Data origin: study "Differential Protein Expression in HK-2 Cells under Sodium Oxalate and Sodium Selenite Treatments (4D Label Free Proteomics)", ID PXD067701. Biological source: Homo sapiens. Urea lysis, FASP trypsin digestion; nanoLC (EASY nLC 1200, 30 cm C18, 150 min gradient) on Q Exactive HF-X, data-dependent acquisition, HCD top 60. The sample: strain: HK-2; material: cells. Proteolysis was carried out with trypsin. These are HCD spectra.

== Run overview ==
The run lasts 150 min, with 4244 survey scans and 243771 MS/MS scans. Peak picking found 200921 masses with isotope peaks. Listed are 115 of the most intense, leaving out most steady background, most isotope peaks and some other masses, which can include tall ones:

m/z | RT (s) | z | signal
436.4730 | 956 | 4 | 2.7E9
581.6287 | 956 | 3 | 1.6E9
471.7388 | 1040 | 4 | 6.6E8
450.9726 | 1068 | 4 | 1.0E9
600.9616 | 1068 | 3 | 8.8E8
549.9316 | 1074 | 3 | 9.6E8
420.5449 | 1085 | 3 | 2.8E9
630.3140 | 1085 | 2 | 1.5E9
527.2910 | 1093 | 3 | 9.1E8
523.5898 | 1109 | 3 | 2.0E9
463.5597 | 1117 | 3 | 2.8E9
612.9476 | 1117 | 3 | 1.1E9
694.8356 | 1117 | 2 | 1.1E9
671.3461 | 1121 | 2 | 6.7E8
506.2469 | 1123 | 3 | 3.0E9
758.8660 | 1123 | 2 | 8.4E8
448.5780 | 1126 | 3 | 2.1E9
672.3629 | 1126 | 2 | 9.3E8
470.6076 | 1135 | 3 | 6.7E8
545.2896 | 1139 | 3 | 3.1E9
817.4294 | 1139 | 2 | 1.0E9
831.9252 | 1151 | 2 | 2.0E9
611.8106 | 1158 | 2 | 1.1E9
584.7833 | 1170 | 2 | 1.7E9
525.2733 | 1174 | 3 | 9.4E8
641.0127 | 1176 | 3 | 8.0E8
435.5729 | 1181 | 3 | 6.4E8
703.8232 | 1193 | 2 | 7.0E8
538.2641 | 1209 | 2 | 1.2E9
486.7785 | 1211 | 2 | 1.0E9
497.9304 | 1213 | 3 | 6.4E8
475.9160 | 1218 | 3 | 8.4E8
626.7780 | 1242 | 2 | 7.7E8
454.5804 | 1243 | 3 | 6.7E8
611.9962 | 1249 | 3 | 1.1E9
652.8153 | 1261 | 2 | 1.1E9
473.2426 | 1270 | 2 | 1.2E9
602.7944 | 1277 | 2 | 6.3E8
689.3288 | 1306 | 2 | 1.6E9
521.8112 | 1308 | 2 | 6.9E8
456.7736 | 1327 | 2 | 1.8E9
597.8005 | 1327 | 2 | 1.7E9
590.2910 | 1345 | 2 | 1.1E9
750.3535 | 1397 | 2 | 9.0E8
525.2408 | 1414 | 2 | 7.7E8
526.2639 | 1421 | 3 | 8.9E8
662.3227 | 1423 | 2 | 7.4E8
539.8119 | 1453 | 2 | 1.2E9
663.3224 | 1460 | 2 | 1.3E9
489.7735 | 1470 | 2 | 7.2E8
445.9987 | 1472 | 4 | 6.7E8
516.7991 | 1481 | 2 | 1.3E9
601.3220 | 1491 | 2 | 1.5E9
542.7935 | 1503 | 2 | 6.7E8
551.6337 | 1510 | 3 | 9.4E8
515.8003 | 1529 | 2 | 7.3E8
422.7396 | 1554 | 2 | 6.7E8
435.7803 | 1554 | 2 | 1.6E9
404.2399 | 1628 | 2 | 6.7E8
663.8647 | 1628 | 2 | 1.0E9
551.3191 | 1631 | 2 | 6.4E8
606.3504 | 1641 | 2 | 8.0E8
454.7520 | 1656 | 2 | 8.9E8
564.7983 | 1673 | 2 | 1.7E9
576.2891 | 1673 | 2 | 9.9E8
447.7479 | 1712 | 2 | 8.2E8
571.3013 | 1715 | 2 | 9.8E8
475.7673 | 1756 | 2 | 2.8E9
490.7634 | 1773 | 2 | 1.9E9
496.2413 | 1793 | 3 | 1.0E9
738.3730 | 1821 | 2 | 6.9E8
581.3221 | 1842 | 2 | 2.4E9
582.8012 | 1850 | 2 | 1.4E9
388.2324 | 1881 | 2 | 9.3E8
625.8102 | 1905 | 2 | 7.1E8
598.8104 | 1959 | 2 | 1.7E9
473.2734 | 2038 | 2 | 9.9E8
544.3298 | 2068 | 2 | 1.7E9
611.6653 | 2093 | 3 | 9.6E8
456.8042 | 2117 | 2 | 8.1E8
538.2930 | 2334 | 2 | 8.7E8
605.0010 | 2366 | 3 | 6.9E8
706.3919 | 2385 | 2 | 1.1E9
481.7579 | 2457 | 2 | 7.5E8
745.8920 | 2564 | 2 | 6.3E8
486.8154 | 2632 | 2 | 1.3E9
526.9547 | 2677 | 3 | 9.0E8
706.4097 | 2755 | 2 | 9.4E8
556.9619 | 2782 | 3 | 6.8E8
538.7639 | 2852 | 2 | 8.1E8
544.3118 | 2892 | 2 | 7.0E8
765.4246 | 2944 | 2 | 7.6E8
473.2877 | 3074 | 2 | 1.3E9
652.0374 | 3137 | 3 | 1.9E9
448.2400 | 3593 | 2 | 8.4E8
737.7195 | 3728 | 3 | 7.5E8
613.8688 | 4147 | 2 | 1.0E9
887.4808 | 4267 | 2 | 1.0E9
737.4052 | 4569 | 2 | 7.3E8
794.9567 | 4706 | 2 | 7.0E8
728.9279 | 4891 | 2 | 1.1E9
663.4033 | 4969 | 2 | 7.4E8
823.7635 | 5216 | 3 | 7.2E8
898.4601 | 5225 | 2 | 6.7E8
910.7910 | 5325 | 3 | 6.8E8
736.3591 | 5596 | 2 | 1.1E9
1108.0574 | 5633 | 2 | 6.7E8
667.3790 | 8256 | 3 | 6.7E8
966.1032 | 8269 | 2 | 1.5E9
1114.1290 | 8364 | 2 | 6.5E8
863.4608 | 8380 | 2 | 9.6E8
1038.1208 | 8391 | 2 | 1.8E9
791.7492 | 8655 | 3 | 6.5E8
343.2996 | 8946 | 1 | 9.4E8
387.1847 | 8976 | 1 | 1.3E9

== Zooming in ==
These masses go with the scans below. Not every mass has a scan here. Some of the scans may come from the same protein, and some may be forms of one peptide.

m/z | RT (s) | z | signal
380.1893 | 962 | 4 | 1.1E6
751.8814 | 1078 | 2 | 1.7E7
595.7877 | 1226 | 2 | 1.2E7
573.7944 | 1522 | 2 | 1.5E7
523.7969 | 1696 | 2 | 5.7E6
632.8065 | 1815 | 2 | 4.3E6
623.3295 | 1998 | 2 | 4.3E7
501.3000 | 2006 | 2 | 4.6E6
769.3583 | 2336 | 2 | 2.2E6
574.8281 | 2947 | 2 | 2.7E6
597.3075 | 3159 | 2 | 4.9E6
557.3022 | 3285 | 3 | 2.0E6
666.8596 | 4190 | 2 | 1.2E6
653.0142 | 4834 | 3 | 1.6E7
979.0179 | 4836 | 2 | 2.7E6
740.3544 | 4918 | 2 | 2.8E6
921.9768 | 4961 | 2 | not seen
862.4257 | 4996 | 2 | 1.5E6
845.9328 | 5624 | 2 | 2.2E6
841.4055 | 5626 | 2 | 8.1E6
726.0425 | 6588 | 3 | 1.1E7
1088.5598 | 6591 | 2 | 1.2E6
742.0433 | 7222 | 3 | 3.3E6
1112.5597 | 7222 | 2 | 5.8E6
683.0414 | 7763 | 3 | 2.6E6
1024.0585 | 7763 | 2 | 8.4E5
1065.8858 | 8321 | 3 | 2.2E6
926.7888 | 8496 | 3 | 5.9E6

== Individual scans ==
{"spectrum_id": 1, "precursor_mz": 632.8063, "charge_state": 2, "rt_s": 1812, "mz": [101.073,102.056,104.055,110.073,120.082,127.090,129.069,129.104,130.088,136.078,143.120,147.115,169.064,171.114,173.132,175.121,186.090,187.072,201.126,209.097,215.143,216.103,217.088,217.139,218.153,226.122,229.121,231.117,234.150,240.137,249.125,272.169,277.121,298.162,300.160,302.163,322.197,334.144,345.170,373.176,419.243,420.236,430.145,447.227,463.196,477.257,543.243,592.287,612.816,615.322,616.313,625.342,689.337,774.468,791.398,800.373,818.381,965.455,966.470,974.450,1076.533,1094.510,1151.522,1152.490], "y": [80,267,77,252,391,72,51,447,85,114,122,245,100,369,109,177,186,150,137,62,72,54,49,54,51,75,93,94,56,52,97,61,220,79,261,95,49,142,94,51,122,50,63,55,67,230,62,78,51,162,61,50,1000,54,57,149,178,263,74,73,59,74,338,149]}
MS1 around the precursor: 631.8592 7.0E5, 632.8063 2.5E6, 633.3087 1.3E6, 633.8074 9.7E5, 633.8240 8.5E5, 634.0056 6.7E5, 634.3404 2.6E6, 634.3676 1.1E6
Best candidate: IGEFEPDGC[+57.0215]LK (secure)
Protein: Fatty acid CoA ligase Acsl3 (ACSL3, O95573)
Fragment matches: 147.115 = y1, 420.236 = y3, 477.257 = y4, 592.287 = y5, 689.337 = y6, 345.170 = y6++, 818.381 = y7, 965.455 = y8, 1094.510 = y9, 1151.522 = y10, 171.114 = b2, 300.160 = b3, 447.227 = b4, 129.104 = y1-H2O, 130.088 = y1-NH3, 800.373 = y7-H2O, 143.120 = a2, 272.169 = a3, 169.064 = int(GE-H2O), 187.072 = int(GE), 249.125 = int(EF-CO), 277.121 = int(EF), 334.144 = int(GEF), 430.145 = int(PDGC[+57.0215]), 102.056 = E immonium, 120.082 = F immonium

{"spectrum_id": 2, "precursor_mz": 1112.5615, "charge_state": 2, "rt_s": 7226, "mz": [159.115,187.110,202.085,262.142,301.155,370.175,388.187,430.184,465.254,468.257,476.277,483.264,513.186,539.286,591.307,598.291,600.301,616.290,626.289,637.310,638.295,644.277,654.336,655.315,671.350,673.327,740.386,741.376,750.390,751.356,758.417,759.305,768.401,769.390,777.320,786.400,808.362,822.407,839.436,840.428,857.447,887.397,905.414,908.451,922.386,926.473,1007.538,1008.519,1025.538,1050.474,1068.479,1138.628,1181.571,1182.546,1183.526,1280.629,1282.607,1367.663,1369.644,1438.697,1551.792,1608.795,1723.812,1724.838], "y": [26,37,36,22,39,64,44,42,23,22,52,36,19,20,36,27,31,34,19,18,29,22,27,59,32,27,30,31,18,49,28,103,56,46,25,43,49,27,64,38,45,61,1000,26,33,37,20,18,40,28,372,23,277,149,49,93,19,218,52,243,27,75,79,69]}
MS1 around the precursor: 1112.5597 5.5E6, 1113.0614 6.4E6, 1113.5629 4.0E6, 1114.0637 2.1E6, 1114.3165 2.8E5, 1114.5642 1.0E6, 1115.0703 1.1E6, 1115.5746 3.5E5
Best candidate: SVNSLDGLASVLYPGC[+57.0215]DTLDK (secure)
Protein: Fatty acid CoA ligase Acsl3 (ACSL3, O95573)
Fragment matches: 262.142 = y2, 476.277 = y4, 591.307 = y5, 808.362 = y7, 905.414 = y8, 1068.479 = y9, 1181.571 = y10, 1280.629 = y11, 1367.663 = y12, 1438.697 = y13, 1551.792 = y14, 1608.795 = y15, 1723.812 = y16, 187.110 = b2, 301.155 = b3, 388.187 = b4, 616.290 = b6, 673.327 = b7, 786.400 = b8, 857.447 = b9, 887.397 = y8-H2O, 1050.474 = y9-H2O, 370.175 = b4-H2O, 483.264 = b5-H2O, 598.291 = b6-H2O, 655.315 = b7-H2O, 768.401 = b8-H2O, 769.390 = b8-NH3, 839.436 = b9-H2O, 840.428 = b9-NH3, 926.473 = b10-H2O, 1025.538 = b11-H2O, 1138.628 = b12-H2O, 159.115 = a2, 758.417 = a8, 202.085 = int(NS), 644.277 = int(PGC[+57.0215]DTL)

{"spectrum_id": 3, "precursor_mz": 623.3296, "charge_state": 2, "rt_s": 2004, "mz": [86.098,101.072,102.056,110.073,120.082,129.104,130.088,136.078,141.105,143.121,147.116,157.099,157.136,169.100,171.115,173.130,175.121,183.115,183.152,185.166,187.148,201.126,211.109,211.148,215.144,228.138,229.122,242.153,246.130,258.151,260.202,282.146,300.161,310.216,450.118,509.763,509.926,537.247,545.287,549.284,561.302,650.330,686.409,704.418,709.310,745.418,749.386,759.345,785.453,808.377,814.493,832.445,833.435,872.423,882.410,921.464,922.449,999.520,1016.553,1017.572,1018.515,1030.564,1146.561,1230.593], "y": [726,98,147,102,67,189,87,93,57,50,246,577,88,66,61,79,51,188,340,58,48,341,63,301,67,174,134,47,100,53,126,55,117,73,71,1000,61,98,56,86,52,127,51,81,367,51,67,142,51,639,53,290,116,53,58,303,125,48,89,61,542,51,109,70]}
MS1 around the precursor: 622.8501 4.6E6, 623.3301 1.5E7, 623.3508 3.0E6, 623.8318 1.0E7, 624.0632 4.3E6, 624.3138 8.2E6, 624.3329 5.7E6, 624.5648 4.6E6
Best candidate: VGAPLVC[+57.0215]C[+57.0215]EIK (secure)
Protein: Fatty acid CoA ligase Acsl3 (ACSL3, O95573)
Fragment matches: 147.116 = y1, 260.202 = y2, 549.284 = y4, 709.310 = y5, 808.377 = y6, 921.464 = y7, 1018.515 = y8, 509.763 = y8++, 545.287 = y9++, 157.099 = b2, 228.138 = b3, 130.088 = y1-NH3, 129.104 = a2, 141.105 = int(AP-CO), 169.100 = int(AP), 183.152 = int(PL-CO), 211.148 = int(PL), 310.216 = int(PLV), 450.118 = int(C[+57.0215]C[+57.0215]E), 86.098 = L/I immonium, 102.056 = E immonium

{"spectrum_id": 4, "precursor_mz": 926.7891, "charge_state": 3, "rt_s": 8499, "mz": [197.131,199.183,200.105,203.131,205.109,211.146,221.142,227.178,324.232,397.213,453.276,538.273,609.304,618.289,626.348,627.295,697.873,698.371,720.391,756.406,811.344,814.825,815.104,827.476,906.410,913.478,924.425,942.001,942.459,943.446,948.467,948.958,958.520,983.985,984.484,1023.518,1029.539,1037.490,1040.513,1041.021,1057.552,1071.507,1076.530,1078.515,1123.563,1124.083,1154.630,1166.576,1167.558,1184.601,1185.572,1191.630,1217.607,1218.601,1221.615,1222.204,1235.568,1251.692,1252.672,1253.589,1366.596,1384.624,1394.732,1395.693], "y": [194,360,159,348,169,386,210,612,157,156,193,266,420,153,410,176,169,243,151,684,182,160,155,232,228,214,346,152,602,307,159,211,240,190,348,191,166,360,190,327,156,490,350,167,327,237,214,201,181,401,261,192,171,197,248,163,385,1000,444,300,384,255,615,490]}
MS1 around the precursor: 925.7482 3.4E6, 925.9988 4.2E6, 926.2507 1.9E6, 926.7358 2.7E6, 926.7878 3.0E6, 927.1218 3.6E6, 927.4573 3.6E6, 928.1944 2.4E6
Best candidate: ETGQEHELIESMPLLEWFANNYK (probable)
Protein: Eukaryotic peptide chain release factor subunit 1 (ETF1, P62495)
Fragment matches: 538.273 = y4, 609.304 = y5, 942.459 = y7, 1071.507 = y8, 1184.601 = y9, 1394.732 = y11, 697.873 = y11++, 811.344 = b7, 924.425 = b8, 1037.490 = b9, 1253.589 = b11, 627.295 = b11++, 1384.624 = b12, 1166.576 = y9-H2O, 1167.558 = y9-NH3, 1040.513 = y17-NH3++, 906.410 = b8-H2O, 1235.568 = b11-H2O, 618.289 = b11-H2O++, 1366.596 = b12-H2O, 1076.530 = b18-H2O++, 324.232 = int(PLL), 453.276 = int(PLLE), 698.371 = y11++ isotope, 1041.021 = y17-NH3++ isotope

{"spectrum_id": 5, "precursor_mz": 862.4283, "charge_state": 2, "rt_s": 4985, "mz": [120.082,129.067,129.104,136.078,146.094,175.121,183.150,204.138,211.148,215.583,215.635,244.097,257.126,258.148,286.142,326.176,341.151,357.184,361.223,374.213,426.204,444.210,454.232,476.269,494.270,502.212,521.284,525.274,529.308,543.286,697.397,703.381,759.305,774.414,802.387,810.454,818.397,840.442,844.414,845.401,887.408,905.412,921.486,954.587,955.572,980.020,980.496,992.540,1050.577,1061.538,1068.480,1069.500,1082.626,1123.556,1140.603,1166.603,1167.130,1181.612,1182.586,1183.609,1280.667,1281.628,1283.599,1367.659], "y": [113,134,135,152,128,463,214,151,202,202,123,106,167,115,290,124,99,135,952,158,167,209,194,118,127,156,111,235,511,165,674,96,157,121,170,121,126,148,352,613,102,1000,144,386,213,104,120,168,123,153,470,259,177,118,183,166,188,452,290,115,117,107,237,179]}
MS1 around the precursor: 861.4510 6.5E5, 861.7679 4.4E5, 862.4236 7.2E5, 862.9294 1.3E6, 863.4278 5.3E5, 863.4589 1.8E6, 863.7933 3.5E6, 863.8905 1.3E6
Relative to scan 2, this peptide measures about 500.27 Da lighter. The peaks in common include that scan's y4, y8, y9 and y12. Shifted by that mass: that scan's b9 to 357.184 (b4 here).
Best candidate: DGLASVLYPGC[+57.0215]DTLDK (probable)
Protein: Fatty acid CoA ligase Acsl3 (ACSL3, O95573)
Fragment matches: 476.269 = y4, 905.412 = y8, 1068.480 = y9, 1367.659 = y12, 286.142 = b3, 357.184 = b4, 444.210 = b5, 543.286 = b6, 129.104 = y1-H2O, 887.408 = y8-H2O, 426.204 = b5-H2O, 525.274 = b6-H2O, 258.148 = a3, 374.213 = int(LYP), 136.078 = Y immonium

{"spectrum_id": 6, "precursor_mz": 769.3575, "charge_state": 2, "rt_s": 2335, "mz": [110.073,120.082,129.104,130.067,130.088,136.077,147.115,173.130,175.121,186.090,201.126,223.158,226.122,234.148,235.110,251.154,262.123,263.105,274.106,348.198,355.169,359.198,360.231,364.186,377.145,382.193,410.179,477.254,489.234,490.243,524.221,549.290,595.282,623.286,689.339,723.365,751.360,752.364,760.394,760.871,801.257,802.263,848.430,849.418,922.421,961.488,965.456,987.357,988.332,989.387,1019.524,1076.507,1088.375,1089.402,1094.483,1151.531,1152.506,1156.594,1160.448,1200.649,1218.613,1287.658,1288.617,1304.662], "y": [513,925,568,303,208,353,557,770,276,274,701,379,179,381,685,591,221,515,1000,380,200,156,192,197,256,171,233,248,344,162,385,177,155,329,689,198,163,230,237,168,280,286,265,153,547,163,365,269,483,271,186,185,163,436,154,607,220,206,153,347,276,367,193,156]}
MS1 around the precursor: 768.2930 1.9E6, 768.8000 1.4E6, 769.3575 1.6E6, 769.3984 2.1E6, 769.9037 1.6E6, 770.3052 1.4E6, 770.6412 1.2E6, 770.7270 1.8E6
Relative to scan 1, the neutral mass is about 273.10 Da heavier. Recurring here: that scan's y1, y4, y6, y8 and y10.
Best candidate: TGDIGEFEPDGC[+57.0215]LK (probable)
Protein: Fatty acid CoA ligase Acsl3 (ACSL3, O95573)
Fragment matches: 147.115 = y1, 477.254 = y4, 689.339 = y6, 965.456 = y8, 1094.483 = y9, 1151.531 = y10, 274.106 = b3, 129.104 = y1-H2O, 130.088 = y1-NH3, 120.082 = F immonium

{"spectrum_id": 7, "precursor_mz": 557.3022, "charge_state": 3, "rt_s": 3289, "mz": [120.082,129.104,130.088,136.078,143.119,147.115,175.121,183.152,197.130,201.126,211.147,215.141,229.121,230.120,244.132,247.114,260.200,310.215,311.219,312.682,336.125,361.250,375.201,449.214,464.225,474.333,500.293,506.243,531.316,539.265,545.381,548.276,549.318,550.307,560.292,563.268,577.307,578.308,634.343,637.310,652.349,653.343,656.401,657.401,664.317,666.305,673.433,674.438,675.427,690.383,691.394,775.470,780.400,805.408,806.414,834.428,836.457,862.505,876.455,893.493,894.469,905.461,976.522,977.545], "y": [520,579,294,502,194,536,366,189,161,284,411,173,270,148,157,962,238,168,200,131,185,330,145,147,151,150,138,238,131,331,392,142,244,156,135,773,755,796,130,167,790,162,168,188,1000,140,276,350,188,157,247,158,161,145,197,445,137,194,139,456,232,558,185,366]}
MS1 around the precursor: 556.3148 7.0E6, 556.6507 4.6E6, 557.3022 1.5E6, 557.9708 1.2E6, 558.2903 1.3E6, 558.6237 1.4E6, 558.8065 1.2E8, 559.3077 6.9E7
Best candidate: ISHSNIIAGITGMAER (secure)
Protein: Fatty acid CoA ligase Acsl3 (ACSL3, O95573)
Fragment matches: 175.121 = y1, 375.201 = y3, 506.243 = y4, 563.268 = y5, 664.317 = y6, 834.428 = y8, 905.461 = y9, 201.126 = b2, 539.265 = b5, 652.349 = b6, 893.493 = b9, 634.343 = b6-H2O

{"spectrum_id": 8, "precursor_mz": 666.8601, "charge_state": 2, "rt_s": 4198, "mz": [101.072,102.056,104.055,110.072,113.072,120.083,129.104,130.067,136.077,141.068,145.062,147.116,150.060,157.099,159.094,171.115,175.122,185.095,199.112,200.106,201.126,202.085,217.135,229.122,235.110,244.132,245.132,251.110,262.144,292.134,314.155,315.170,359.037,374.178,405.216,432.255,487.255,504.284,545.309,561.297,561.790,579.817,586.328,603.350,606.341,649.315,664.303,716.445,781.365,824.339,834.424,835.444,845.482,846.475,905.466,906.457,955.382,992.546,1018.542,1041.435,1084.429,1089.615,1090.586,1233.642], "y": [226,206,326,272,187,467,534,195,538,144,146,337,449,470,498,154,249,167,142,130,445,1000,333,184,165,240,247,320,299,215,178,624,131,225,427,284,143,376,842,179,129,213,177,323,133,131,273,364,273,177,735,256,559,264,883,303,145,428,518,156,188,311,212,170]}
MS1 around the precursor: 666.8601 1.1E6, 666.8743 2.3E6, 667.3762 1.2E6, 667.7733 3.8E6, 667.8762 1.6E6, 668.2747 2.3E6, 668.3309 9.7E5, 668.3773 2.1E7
Compared with scan 7, this peptide measures about 337.18 Da lighter. Shared peaks include that scan's y1, y6, y8 and y9. Shifted by that mass: that scan's b5 to 202.085 (b2 here), b6 to 315.170 (b3 here).
Best candidate: SNIIAGITGMAER (secure)
Protein: Fatty acid CoA ligase Acsl3 (ACSL3, O95573)
Fragment matches: 175.122 = y1, 664.303 = y6, 834.424 = y8, 905.466 = y9, 1018.542 = y10, 202.085 = b2, 315.170 = b3, 102.056 = E immonium, 104.055 = M immonium

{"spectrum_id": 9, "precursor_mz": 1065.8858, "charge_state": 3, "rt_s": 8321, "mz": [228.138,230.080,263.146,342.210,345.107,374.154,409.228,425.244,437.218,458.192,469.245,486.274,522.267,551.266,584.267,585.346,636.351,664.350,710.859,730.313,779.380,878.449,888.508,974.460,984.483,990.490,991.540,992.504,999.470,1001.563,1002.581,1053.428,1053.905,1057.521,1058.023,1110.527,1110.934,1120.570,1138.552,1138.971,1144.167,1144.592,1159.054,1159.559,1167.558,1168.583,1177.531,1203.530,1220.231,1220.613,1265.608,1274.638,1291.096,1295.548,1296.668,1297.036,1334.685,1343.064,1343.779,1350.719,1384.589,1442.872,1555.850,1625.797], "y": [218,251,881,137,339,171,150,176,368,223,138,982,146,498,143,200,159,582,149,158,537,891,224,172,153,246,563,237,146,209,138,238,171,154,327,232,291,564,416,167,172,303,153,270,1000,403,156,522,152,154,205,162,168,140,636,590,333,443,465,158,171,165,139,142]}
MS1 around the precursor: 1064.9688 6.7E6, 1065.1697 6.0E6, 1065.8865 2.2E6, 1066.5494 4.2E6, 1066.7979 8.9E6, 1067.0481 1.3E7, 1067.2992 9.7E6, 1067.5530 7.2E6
Best candidate: NLPLVDNIC[+57.0215]AYANSYHSYVIGFVVPNQK (probable)
Protein: Fatty acid CoA ligase Acsl3 (ACSL3, O95573)
Fragment matches: 486.274 = y4, 585.346 = y5, 888.508 = y8, 1159.054 = y20++, 228.138 = b2, 469.245 = y4-NH3, 1159.559 = y20++ isotope

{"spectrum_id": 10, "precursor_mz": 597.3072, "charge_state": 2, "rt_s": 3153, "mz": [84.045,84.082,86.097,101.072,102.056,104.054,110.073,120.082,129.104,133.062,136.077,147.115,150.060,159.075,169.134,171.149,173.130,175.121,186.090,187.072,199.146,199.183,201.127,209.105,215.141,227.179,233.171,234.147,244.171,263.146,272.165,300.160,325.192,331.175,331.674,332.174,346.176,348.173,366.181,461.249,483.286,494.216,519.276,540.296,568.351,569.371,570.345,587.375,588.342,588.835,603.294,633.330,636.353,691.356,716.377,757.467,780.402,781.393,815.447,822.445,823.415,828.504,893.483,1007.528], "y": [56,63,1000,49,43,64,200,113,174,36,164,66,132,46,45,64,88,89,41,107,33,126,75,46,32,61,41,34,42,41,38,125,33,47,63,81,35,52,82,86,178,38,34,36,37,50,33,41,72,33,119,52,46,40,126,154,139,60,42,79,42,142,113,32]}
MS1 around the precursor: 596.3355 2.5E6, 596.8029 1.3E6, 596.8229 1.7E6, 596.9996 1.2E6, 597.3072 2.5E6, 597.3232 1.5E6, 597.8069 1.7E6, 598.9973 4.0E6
Best candidate: unknown

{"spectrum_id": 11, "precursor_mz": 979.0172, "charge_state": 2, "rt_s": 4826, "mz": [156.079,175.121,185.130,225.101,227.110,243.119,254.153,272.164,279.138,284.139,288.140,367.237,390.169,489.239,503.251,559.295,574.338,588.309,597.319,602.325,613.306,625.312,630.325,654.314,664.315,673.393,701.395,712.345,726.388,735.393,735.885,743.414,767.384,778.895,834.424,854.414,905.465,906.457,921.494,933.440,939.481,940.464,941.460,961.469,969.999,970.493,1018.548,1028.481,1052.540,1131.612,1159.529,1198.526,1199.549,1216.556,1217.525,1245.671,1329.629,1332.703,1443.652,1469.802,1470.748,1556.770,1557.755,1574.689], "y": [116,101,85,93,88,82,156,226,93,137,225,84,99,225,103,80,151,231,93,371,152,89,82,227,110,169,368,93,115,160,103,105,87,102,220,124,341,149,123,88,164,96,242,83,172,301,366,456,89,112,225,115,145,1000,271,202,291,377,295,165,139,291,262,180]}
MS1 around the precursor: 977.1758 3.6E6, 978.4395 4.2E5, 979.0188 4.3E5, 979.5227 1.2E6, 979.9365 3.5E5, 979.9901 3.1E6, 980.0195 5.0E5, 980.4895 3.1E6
Against scan 7, this peptide measures about 287.14 Da heavier. Recurring here: that scan's y1, y6, y8 and y9. Moved by the same mass: that scan's b6 to 939.481 (b9 here).
Best candidate: GVMISHSNIIAGITGMAER (secure)
Protein: Fatty acid CoA ligase Acsl3 (ACSL3, O95573)
Fragment matches: 175.121 = y1, 664.315 = y6, 834.424 = y8, 905.465 = y9, 1018.548 = y10, 1131.612 = y11, 1245.671 = y12, 1332.703 = y13, 735.393 = y14++, 1556.770 = y15, 778.895 = y15++, 288.140 = b3, 625.312 = b6, 712.345 = b7, 939.481 = b9, 1052.540 = b10, 726.388 = b15++, 597.319 = a6, 969.999 = precursor-H2O++, 970.493 = precursor-NH3++, 254.153 = int(GIT-H2O), 272.164 = int(GIT)

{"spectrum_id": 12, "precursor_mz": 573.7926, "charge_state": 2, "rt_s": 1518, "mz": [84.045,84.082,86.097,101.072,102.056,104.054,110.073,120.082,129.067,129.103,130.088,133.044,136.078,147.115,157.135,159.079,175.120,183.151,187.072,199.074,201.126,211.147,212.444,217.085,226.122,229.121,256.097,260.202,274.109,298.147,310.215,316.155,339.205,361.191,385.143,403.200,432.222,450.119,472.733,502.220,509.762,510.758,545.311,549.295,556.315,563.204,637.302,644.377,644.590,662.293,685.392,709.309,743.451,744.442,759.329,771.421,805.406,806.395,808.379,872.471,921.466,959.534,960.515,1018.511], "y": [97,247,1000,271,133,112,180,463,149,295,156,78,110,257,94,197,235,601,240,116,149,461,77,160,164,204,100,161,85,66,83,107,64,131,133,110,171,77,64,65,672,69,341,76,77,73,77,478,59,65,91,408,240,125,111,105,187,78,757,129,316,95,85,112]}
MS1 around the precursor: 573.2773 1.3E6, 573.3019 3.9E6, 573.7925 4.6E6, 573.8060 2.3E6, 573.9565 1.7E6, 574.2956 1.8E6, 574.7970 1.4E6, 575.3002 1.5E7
Against scan 3, the neutral mass is about 99.07 Da lighter. Shared peaks include scan 3's y1, y2, y5, y6, y7, y8 and y8++. Shifted by that mass: scan 3's b3 to 129.067 (b2 here).
Best candidate: GAPLVC[+57.0215]C[+57.0215]EIK (secure)
Protein: Fatty acid CoA ligase Acsl3 (ACSL3, O95573)
Fragment matches: 147.115 = y1, 260.202 = y2, 709.309 = y5, 808.379 = y6, 921.466 = y7, 1018.511 = y8, 509.762 = y8++, 129.067 = b2, 226.122 = b3, 339.205 = b4, 129.103 = y1-H2O, 130.088 = y1-NH3, 101.072 = a2, 310.215 = int(PLV), 450.119 = int(C[+57.0215]C[+57.0215]E), 563.204 = int(C[+57.0215]C[+57.0215]EI), 759.329 = int(PLVC[+57.0215]C[+57.0215]E), 84.045 = E-H2O immonium, 84.082 = K-NH3 immonium, 86.097 = L/I immonium, 102.056 = E immonium, 133.044 = C(cam) immonium

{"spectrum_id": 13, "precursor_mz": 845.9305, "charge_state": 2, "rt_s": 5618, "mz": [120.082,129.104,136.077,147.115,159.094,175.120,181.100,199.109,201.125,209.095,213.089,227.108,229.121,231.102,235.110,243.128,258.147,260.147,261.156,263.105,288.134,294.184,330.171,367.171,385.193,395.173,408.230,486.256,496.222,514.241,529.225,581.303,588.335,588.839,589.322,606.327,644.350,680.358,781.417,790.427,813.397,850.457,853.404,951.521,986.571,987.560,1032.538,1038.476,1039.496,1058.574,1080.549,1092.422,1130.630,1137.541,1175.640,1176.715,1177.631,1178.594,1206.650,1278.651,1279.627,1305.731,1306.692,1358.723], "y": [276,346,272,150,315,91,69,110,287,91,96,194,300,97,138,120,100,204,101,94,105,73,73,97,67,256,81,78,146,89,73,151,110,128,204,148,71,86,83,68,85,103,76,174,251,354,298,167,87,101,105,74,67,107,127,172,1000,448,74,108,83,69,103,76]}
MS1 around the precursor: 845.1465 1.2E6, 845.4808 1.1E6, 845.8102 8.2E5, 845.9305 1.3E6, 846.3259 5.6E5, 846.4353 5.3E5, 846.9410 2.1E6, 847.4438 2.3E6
Best candidate: EPWTPETGLVTDAFK (secure)
Protein: Fatty acid CoA ligase Acsl3 (ACSL3, O95573) (or a close relative)
Fragment matches: 147.115 = y1, 294.184 = y2, 581.303 = y5, 680.358 = y6, 850.457 = y8, 951.521 = y9, 1080.549 = y10, 1177.631 = y11, 589.322 = y11++, 1278.651 = y12, 781.417 = y14++, 227.108 = b2, 514.241 = b4, 129.104 = y1-H2O, 209.095 = b2-H2O, 395.173 = b3-H2O, 496.222 = b4-H2O, 199.109 = a2, 385.193 = a3, 120.082 = F immonium, 159.094 = W immonium

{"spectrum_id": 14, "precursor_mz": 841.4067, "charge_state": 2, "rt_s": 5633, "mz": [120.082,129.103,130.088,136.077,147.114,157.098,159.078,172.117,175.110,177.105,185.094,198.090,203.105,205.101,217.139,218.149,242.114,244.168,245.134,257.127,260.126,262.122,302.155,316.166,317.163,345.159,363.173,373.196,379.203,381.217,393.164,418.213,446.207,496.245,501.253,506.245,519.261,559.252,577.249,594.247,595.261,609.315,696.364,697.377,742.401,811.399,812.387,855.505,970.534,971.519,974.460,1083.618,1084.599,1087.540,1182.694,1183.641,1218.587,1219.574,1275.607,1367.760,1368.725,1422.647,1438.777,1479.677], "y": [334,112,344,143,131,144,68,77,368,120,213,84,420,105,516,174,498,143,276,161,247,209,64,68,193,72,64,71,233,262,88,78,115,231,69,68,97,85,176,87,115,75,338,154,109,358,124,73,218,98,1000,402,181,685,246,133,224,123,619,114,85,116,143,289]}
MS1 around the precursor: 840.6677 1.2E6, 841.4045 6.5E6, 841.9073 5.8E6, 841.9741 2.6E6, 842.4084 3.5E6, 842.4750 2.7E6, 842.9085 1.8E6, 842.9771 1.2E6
Best candidate: TTGFGMIYDSLDYAK (secure)
Protein: Small ribosomal subunit protein eS24 (RPS24, P62847)
Fragment matches: 147.114 = y1, 218.149 = y2, 381.217 = y3, 496.245 = y4, 696.364 = y6, 811.399 = y7, 974.460 = y8, 1087.540 = y9, 1218.587 = y10, 1275.607 = y11, 1479.677 = y13, 203.105 = b2, 260.126 = b3, 595.261 = b6, 129.103 = y1-H2O, 130.088 = y1-NH3, 185.094 = b2-H2O, 242.114 = b3-H2O, 446.207 = b5-H2O, 577.249 = b6-H2O, 175.110 = a2, 159.078 = int(TG), 177.105 = int(GF-CO), 205.101 = int(GF), 262.122 = int(GFG), 302.155 = int(GMI), 363.173 = int(TGFG), 393.164 = int(GFGM), 120.082 = F immonium, 136.077 = Y immonium
Probable second peptide in the scan: MIAGQVLDINLAAEPK (2+, m/z 841.97): 244.168 = y2, 245.134 = b2, 373.196 = b4, 501.253 = b5, 855.505 = y8, 970.534 = y9, 1083.618 = y10, 1367.760 = y13

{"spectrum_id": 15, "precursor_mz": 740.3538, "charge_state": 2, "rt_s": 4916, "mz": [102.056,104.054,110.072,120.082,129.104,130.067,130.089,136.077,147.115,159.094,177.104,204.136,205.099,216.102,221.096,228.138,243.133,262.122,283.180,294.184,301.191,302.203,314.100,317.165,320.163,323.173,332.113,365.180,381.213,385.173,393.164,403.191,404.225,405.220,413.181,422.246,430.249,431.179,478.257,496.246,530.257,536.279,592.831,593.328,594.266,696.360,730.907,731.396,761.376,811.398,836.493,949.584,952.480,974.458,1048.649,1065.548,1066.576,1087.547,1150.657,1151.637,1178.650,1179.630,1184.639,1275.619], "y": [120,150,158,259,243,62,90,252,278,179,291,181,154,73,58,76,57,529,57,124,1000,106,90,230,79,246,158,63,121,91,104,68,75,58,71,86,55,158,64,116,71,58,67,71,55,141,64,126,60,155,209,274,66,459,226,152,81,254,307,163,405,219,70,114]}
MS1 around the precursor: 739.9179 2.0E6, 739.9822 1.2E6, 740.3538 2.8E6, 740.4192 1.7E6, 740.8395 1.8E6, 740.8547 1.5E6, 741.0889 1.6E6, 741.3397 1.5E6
Against scan 14, the neutral mass is about 202.11 Da lighter. Recurring here: that scan's y1, y3, y4, y6, y7, y8, y9 and y11. Shifted by that mass: scan 14's b6 to 393.164 (b4 here).
Best candidate: GFGMIYDSLDYAK (secure)
Protein: Small ribosomal subunit protein eS24 (RPS24, P62847)
Fragment matches: 147.115 = y1, 381.213 = y3, 496.246 = y4, 696.360 = y6, 811.398 = y7, 974.458 = y8, 1087.547 = y9, 1275.619 = y11, 205.099 = b2, 262.122 = b3, 393.164 = b4, 129.104 = y1-H2O, 130.089 = y1-NH3, 177.104 = a2, 104.054 = M immonium, 120.082 = F immonium, 136.077 = Y immonium

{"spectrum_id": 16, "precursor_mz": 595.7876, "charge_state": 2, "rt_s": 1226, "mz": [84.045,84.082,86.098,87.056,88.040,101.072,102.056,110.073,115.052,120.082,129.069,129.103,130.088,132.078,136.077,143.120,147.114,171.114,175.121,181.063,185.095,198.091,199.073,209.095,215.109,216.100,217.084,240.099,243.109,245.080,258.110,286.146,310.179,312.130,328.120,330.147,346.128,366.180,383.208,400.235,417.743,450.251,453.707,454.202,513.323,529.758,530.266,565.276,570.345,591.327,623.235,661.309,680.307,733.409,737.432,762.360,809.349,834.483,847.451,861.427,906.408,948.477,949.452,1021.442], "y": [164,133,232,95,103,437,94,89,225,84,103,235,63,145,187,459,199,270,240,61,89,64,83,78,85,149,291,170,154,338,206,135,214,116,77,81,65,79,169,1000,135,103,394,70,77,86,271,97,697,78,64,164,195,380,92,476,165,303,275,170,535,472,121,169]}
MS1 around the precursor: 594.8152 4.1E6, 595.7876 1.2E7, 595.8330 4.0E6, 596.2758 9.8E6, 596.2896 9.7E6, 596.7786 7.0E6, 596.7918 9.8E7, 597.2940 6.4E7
Best candidate: GGQSVTMGYYK (secure)
Protein: Fatty acid CoA ligase Acsl3 (ACSL3, O95573)
Fragment matches: 147.114 = y1, 310.179 = y2, 762.360 = y6, 861.427 = y7, 948.477 = y8, 115.052 = b2, 243.109 = b3, 330.147 = b4, 530.266 = b6, 661.309 = b7, 129.103 = y1-H2O, 130.088 = y1-NH3, 529.758 = y9-H2O++, 312.130 = b4-H2O, 87.056 = a2, 84.045 = Q-NH3 immonium, 84.082 = K-NH3 immonium, 101.072 = Q immonium, 136.077 = Y immonium

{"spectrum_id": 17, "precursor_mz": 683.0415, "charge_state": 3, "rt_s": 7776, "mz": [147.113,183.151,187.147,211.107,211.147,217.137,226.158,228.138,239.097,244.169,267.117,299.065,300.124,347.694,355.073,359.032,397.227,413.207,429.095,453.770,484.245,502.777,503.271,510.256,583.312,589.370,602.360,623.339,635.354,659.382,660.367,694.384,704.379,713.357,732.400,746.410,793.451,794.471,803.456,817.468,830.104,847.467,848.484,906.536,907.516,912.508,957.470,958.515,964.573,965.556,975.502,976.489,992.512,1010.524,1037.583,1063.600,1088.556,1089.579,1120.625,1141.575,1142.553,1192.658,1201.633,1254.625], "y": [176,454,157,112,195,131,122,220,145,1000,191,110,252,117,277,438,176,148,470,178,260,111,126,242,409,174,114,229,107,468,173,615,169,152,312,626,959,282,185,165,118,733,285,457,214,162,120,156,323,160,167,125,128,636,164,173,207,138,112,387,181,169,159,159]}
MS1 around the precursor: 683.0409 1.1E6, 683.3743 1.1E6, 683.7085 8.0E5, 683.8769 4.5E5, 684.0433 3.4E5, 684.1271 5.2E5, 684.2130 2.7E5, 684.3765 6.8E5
Best candidate: PLPSDIAVIMYTSGSTGLPK (secure)
Protein: Fatty acid CoA ligase Acsl3 (ACSL3, O95573)
Fragment matches: 147.113 = y1, 244.169 = y2, 602.360 = y6, 659.382 = y7, 746.410 = y8, 847.467 = y9, 1010.524 = y10, 1141.575 = y11, 1254.625 = y12, 975.502 = y19++, 211.147 = b2, 510.256 = b5, 623.339 = b6, 694.384 = b7, 793.451 = b8, 906.536 = b9, 1037.583 = b10, 226.158 = y2-H2O, 992.512 = y10-H2O, 704.379 = y14-NH3++, 183.151 = a2, 300.124 = int(PSD), 413.207 = int(LPSD), 484.245 = int(PSDIA), 583.312 = int(PSDIAV)

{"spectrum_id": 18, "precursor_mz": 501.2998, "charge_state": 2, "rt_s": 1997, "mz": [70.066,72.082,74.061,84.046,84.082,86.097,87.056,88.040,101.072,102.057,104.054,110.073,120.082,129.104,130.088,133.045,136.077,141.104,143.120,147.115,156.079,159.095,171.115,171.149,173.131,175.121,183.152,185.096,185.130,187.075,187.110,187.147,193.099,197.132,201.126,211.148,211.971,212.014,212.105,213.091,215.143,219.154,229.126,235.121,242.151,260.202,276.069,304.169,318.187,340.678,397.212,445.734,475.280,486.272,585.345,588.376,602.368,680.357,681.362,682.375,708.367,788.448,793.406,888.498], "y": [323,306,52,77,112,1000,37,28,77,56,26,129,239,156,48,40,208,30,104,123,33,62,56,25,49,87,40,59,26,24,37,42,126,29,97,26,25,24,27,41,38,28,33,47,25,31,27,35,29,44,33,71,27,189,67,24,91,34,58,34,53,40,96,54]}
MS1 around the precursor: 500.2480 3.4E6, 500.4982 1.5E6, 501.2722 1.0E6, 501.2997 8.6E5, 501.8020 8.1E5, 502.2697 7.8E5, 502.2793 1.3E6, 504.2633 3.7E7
Relative to scan 9, the neutral mass is about 2194.05 Da lighter. The peaks in common include scan 9's y4, y5 and y8.
Best candidate: IGFVVPNQK (favoured)
Protein: Fatty acid CoA ligase Acsl3 (ACSL3, O95573), if the peptide is right
Fragment matches: 147.115 = y1, 486.272 = y4, 585.345 = y5, 888.498 = y8, 171.115 = b2, 318.187 = b3, 129.104 = y1-H2O, 130.088 = y1-NH3, 143.120 = a2, 197.132 = int(VP), 212.105 = int(PN), 304.169 = int(GFV), 70.066 = P immonium, 72.082 = V immonium, 84.046 = Q-NH3 immonium, 84.082 = K-NH3 immonium, 86.097 = L/I immonium, 87.056 = N immonium, 101.072 = Q immonium, 120.082 = F immonium

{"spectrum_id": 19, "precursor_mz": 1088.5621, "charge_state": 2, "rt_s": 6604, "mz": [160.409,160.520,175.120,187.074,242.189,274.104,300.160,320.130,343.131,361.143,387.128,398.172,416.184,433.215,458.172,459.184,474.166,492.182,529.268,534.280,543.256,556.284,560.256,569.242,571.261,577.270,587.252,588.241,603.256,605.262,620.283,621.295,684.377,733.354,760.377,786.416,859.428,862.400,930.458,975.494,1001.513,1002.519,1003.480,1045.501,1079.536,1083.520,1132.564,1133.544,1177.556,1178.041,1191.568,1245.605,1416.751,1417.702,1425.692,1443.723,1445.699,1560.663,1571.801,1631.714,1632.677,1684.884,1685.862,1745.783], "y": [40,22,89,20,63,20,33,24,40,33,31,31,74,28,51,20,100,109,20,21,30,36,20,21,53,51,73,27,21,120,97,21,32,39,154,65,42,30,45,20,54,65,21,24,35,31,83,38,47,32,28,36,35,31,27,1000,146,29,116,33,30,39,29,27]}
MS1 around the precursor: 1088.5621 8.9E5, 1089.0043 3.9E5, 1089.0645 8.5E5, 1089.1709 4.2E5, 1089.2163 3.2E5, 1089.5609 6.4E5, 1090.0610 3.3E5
Best candidate: GDTSMLKPTLMAAVPEIMDR (secure)
Protein: Fatty acid CoA ligase Acsl3 (ACSL3, O95573)
Fragment matches: 175.120 = y1, 534.280 = y4, 760.377 = y6, 859.428 = y7, 930.458 = y8, 1001.513 = y9, 1132.564 = y10, 1443.723 = y13, 1571.801 = y14, 786.416 = y14++, 1684.884 = y15, 1002.519 = y18++, 274.104 = b3, 492.182 = b5, 605.262 = b6, 733.354 = b7, 343.131 = b4-H2O, 474.166 = b5-H2O, 587.252 = b6-H2O, 577.270 = a6, 1079.536 = precursor-H2O++, 320.130 = int(TSM), 433.215 = int(TSML)

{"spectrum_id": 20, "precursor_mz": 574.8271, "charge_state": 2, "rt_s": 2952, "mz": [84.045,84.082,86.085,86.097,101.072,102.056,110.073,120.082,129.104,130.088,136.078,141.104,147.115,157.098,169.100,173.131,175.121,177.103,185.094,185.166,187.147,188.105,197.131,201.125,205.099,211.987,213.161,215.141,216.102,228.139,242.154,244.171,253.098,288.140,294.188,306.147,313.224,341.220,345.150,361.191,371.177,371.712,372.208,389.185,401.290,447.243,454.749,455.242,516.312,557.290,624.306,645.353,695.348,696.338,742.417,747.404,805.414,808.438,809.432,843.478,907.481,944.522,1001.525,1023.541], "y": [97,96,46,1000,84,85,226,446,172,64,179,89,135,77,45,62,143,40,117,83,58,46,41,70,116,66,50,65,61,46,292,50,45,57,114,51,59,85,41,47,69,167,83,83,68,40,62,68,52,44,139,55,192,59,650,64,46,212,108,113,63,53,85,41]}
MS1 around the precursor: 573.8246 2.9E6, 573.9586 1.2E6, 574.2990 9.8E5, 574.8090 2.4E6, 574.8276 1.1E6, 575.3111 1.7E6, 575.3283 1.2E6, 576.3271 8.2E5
Best candidate: AGLVLAGSADFK (probable)
Protein: Eukaryotic peptide chain release factor subunit 1 (ETF1, P62495)
Fragment matches: 147.115 = y1, 294.188 = y2, 624.306 = y6, 695.348 = y7, 808.438 = y8, 907.481 = y9, 242.154 = b3, 341.220 = b4, 129.104 = y1-H2O, 130.088 = y1-NH3, 101.072 = a2, 216.102 = int(AGS), 84.082 = K-NH3 immonium, 86.097 = L/I immonium, 120.082 = F immonium

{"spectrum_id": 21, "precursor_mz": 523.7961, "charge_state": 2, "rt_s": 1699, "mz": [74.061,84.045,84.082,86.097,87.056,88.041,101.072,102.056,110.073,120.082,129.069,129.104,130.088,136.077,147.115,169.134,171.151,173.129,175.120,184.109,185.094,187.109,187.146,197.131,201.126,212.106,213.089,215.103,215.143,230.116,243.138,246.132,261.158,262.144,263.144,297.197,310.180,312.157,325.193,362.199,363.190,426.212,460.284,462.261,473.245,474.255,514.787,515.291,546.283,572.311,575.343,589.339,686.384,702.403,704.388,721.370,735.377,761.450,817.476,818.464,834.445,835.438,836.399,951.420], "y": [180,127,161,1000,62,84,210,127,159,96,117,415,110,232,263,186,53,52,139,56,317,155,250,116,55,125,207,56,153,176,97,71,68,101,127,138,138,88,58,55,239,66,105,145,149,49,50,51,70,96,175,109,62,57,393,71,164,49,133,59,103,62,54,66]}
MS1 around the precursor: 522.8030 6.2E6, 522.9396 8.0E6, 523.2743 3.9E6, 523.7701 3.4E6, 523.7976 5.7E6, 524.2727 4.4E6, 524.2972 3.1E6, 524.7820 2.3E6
Best candidate: GATLEIVTDK (secure)
Protein: Eukaryotic peptide chain release factor subunit 1 (ETF1, P62495)
Fragment matches: 147.115 = y1, 262.144 = y2, 363.190 = y3, 462.261 = y4, 575.343 = y5, 704.388 = y6, 817.476 = y7, 129.069 = b2, 230.116 = b3, 129.104 = y1-H2O, 130.088 = y1-NH3, 686.384 = y6-H2O, 212.106 = b3-H2O, 325.193 = b4-H2O, 101.072 = a2, 514.787 = precursor-H2O++, 515.291 = precursor-NH3++, 74.061 = T immonium, 84.045 = E-H2O immonium, 84.082 = K-NH3 immonium, 86.097 = L/I immonium, 88.041 = D immonium, 102.056 = E immonium

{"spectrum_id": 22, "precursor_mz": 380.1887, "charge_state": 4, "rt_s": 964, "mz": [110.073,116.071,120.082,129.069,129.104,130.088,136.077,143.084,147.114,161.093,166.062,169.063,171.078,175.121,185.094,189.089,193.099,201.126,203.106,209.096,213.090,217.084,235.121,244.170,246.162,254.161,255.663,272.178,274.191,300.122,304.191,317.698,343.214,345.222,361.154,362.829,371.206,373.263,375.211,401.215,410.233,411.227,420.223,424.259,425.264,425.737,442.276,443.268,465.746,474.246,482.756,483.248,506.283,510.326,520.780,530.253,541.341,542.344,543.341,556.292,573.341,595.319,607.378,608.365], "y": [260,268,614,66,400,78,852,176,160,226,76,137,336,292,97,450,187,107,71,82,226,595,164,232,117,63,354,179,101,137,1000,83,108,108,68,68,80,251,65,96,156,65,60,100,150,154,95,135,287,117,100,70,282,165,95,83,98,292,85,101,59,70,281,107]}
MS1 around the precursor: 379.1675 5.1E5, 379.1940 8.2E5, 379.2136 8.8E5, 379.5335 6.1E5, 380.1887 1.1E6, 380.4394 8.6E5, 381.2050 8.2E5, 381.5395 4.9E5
Best candidate: EGGYFNTDKPHPR (secure)
Protein: Fatty acid CoA ligase Acsl3 (ACSL3, O95573)
Fragment matches: 175.121 = y1, 272.178 = y2, 506.283 = y4, 317.698 = y5++, 375.211 = y6++, 425.737 = y7++, 482.756 = y8++, 556.292 = y9++, 474.246 = y8-NH3++, 169.063 = b2-H2O, 110.073 = H immonium, 120.082 = F immonium, 136.077 = Y immonium

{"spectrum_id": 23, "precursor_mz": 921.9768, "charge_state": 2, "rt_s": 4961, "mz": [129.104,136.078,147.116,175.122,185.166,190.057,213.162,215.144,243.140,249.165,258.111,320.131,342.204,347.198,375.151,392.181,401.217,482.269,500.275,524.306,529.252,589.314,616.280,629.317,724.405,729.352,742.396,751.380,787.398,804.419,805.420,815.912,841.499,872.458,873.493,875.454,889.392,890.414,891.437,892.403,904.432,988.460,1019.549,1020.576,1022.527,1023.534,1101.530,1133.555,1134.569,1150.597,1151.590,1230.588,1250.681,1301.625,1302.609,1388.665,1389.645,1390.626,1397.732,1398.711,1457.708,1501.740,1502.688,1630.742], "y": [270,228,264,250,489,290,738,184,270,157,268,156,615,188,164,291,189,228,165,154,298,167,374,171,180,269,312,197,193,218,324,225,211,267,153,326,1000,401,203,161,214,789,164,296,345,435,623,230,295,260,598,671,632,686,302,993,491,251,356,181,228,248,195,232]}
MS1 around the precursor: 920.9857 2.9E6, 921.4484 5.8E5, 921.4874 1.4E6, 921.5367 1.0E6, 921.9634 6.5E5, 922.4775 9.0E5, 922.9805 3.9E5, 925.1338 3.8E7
Best candidate: VLELSAELVC[+57.0215]LSHGC[+57.0215]R (secure)
Protein: Fatty acid CoA ligase Acsl3 (ACSL3, O95573)
Fragment matches: 175.122 = y1, 392.181 = y3, 616.280 = y5, 729.352 = y6, 889.392 = y7, 988.460 = y8, 1101.530 = y9, 1230.588 = y10, 1301.625 = y11, 1388.665 = y12, 1501.740 = y13, 751.380 = y13++, 1630.742 = y14, 815.912 = y14++, 213.162 = b2, 342.204 = b3, 742.396 = b7, 375.151 = y3-NH3, 524.306 = b5-H2O, 724.405 = b7-H2O, 185.166 = a2

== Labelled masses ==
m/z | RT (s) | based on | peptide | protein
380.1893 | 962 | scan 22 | EGGYFNTDKPHPR | ACSL3
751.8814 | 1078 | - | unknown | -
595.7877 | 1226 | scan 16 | GGQSVTMGYYK | ACSL3
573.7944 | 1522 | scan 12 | GAPLVC[+57.0215]C[+57.0215]EIK | ACSL3
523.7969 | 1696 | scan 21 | GATLEIVTDK | ETF1
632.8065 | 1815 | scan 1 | IGEFEPDGC[+57.0215]LK | ACSL3
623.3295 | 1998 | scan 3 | VGAPLVC[+57.0215]C[+57.0215]EIK | ACSL3
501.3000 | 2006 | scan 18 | IGFVVPNQK (uncertain) | ACSL3, if the peptide is right
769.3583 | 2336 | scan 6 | TGDIGEFEPDGC[+57.0215]LK | ACSL3
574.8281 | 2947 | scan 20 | AGLVLAGSADFK | ETF1
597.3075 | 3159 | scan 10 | unknown | -
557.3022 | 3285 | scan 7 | ISHSNIIAGITGMAER | ACSL3
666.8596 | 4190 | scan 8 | SNIIAGITGMAER | ACSL3
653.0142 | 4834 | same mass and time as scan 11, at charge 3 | GVMISHSNIIAGITGMAER | ACSL3
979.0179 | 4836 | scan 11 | GVMISHSNIIAGITGMAER | ACSL3
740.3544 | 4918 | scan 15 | GFGMIYDSLDYAK | RPS24
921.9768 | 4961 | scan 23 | VLELSAELVC[+57.0215]LSHGC[+57.0215]R | ACSL3
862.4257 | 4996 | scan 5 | DGLASVLYPGC[+57.0215]DTLDK | ACSL3
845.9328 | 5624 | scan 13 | EPWTPETGLVTDAFK | ACSL3 (or a close relative)
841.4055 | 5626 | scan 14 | TTGFGMIYDSLDYAK | RPS24
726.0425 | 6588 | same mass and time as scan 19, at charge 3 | GDTSMLKPTLMAAVPEIMDR | ACSL3
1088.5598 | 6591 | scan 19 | GDTSMLKPTLMAAVPEIMDR | ACSL3
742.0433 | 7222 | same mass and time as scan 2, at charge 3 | SVNSLDGLASVLYPGC[+57.0215]DTLDK | ACSL3
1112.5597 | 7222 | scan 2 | SVNSLDGLASVLYPGC[+57.0215]DTLDK | ACSL3
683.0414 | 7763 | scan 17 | PLPSDIAVIMYTSGSTGLPK | ACSL3
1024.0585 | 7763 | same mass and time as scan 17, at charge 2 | PLPSDIAVIMYTSGSTGLPK | ACSL3
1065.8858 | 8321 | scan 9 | NLPLVDNIC[+57.0215]AYANSYHSYVIGFVVPNQK | ACSL3
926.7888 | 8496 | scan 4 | ETGQEHELIESMPLLEWFANNYK | ETF1

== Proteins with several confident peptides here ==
- Scans 1, 2, 3, 5, 6, 7, 8, 9, 11, 12, 13, 16, 17, 19, 22 and 23: 16 peptides of Fatty acid CoA ligase Acsl3 (ACSL3, O95573). These scans cover residues 70-90, 276-314, 333-348, 370-389, 497-507, 513-525, 531-541, 562-575, 603-630 and 685-699 of its 720 residues. 1 of the peptides could also come from a close relative. Scan 18 may belong here too.
- Scans 4, 20 and 21: 3 peptides of Eukaryotic peptide chain release factor subunit 1 (ETF1, P62495). These scans cover residues 222-233, 361-383 and 386-395 of its 437 residues.
- Scans 14 and 15: 2 peptides of Small ribosomal subunit protein eS24 (RPS24, P62847). These scans cover residues 69-83 of its 133 residues.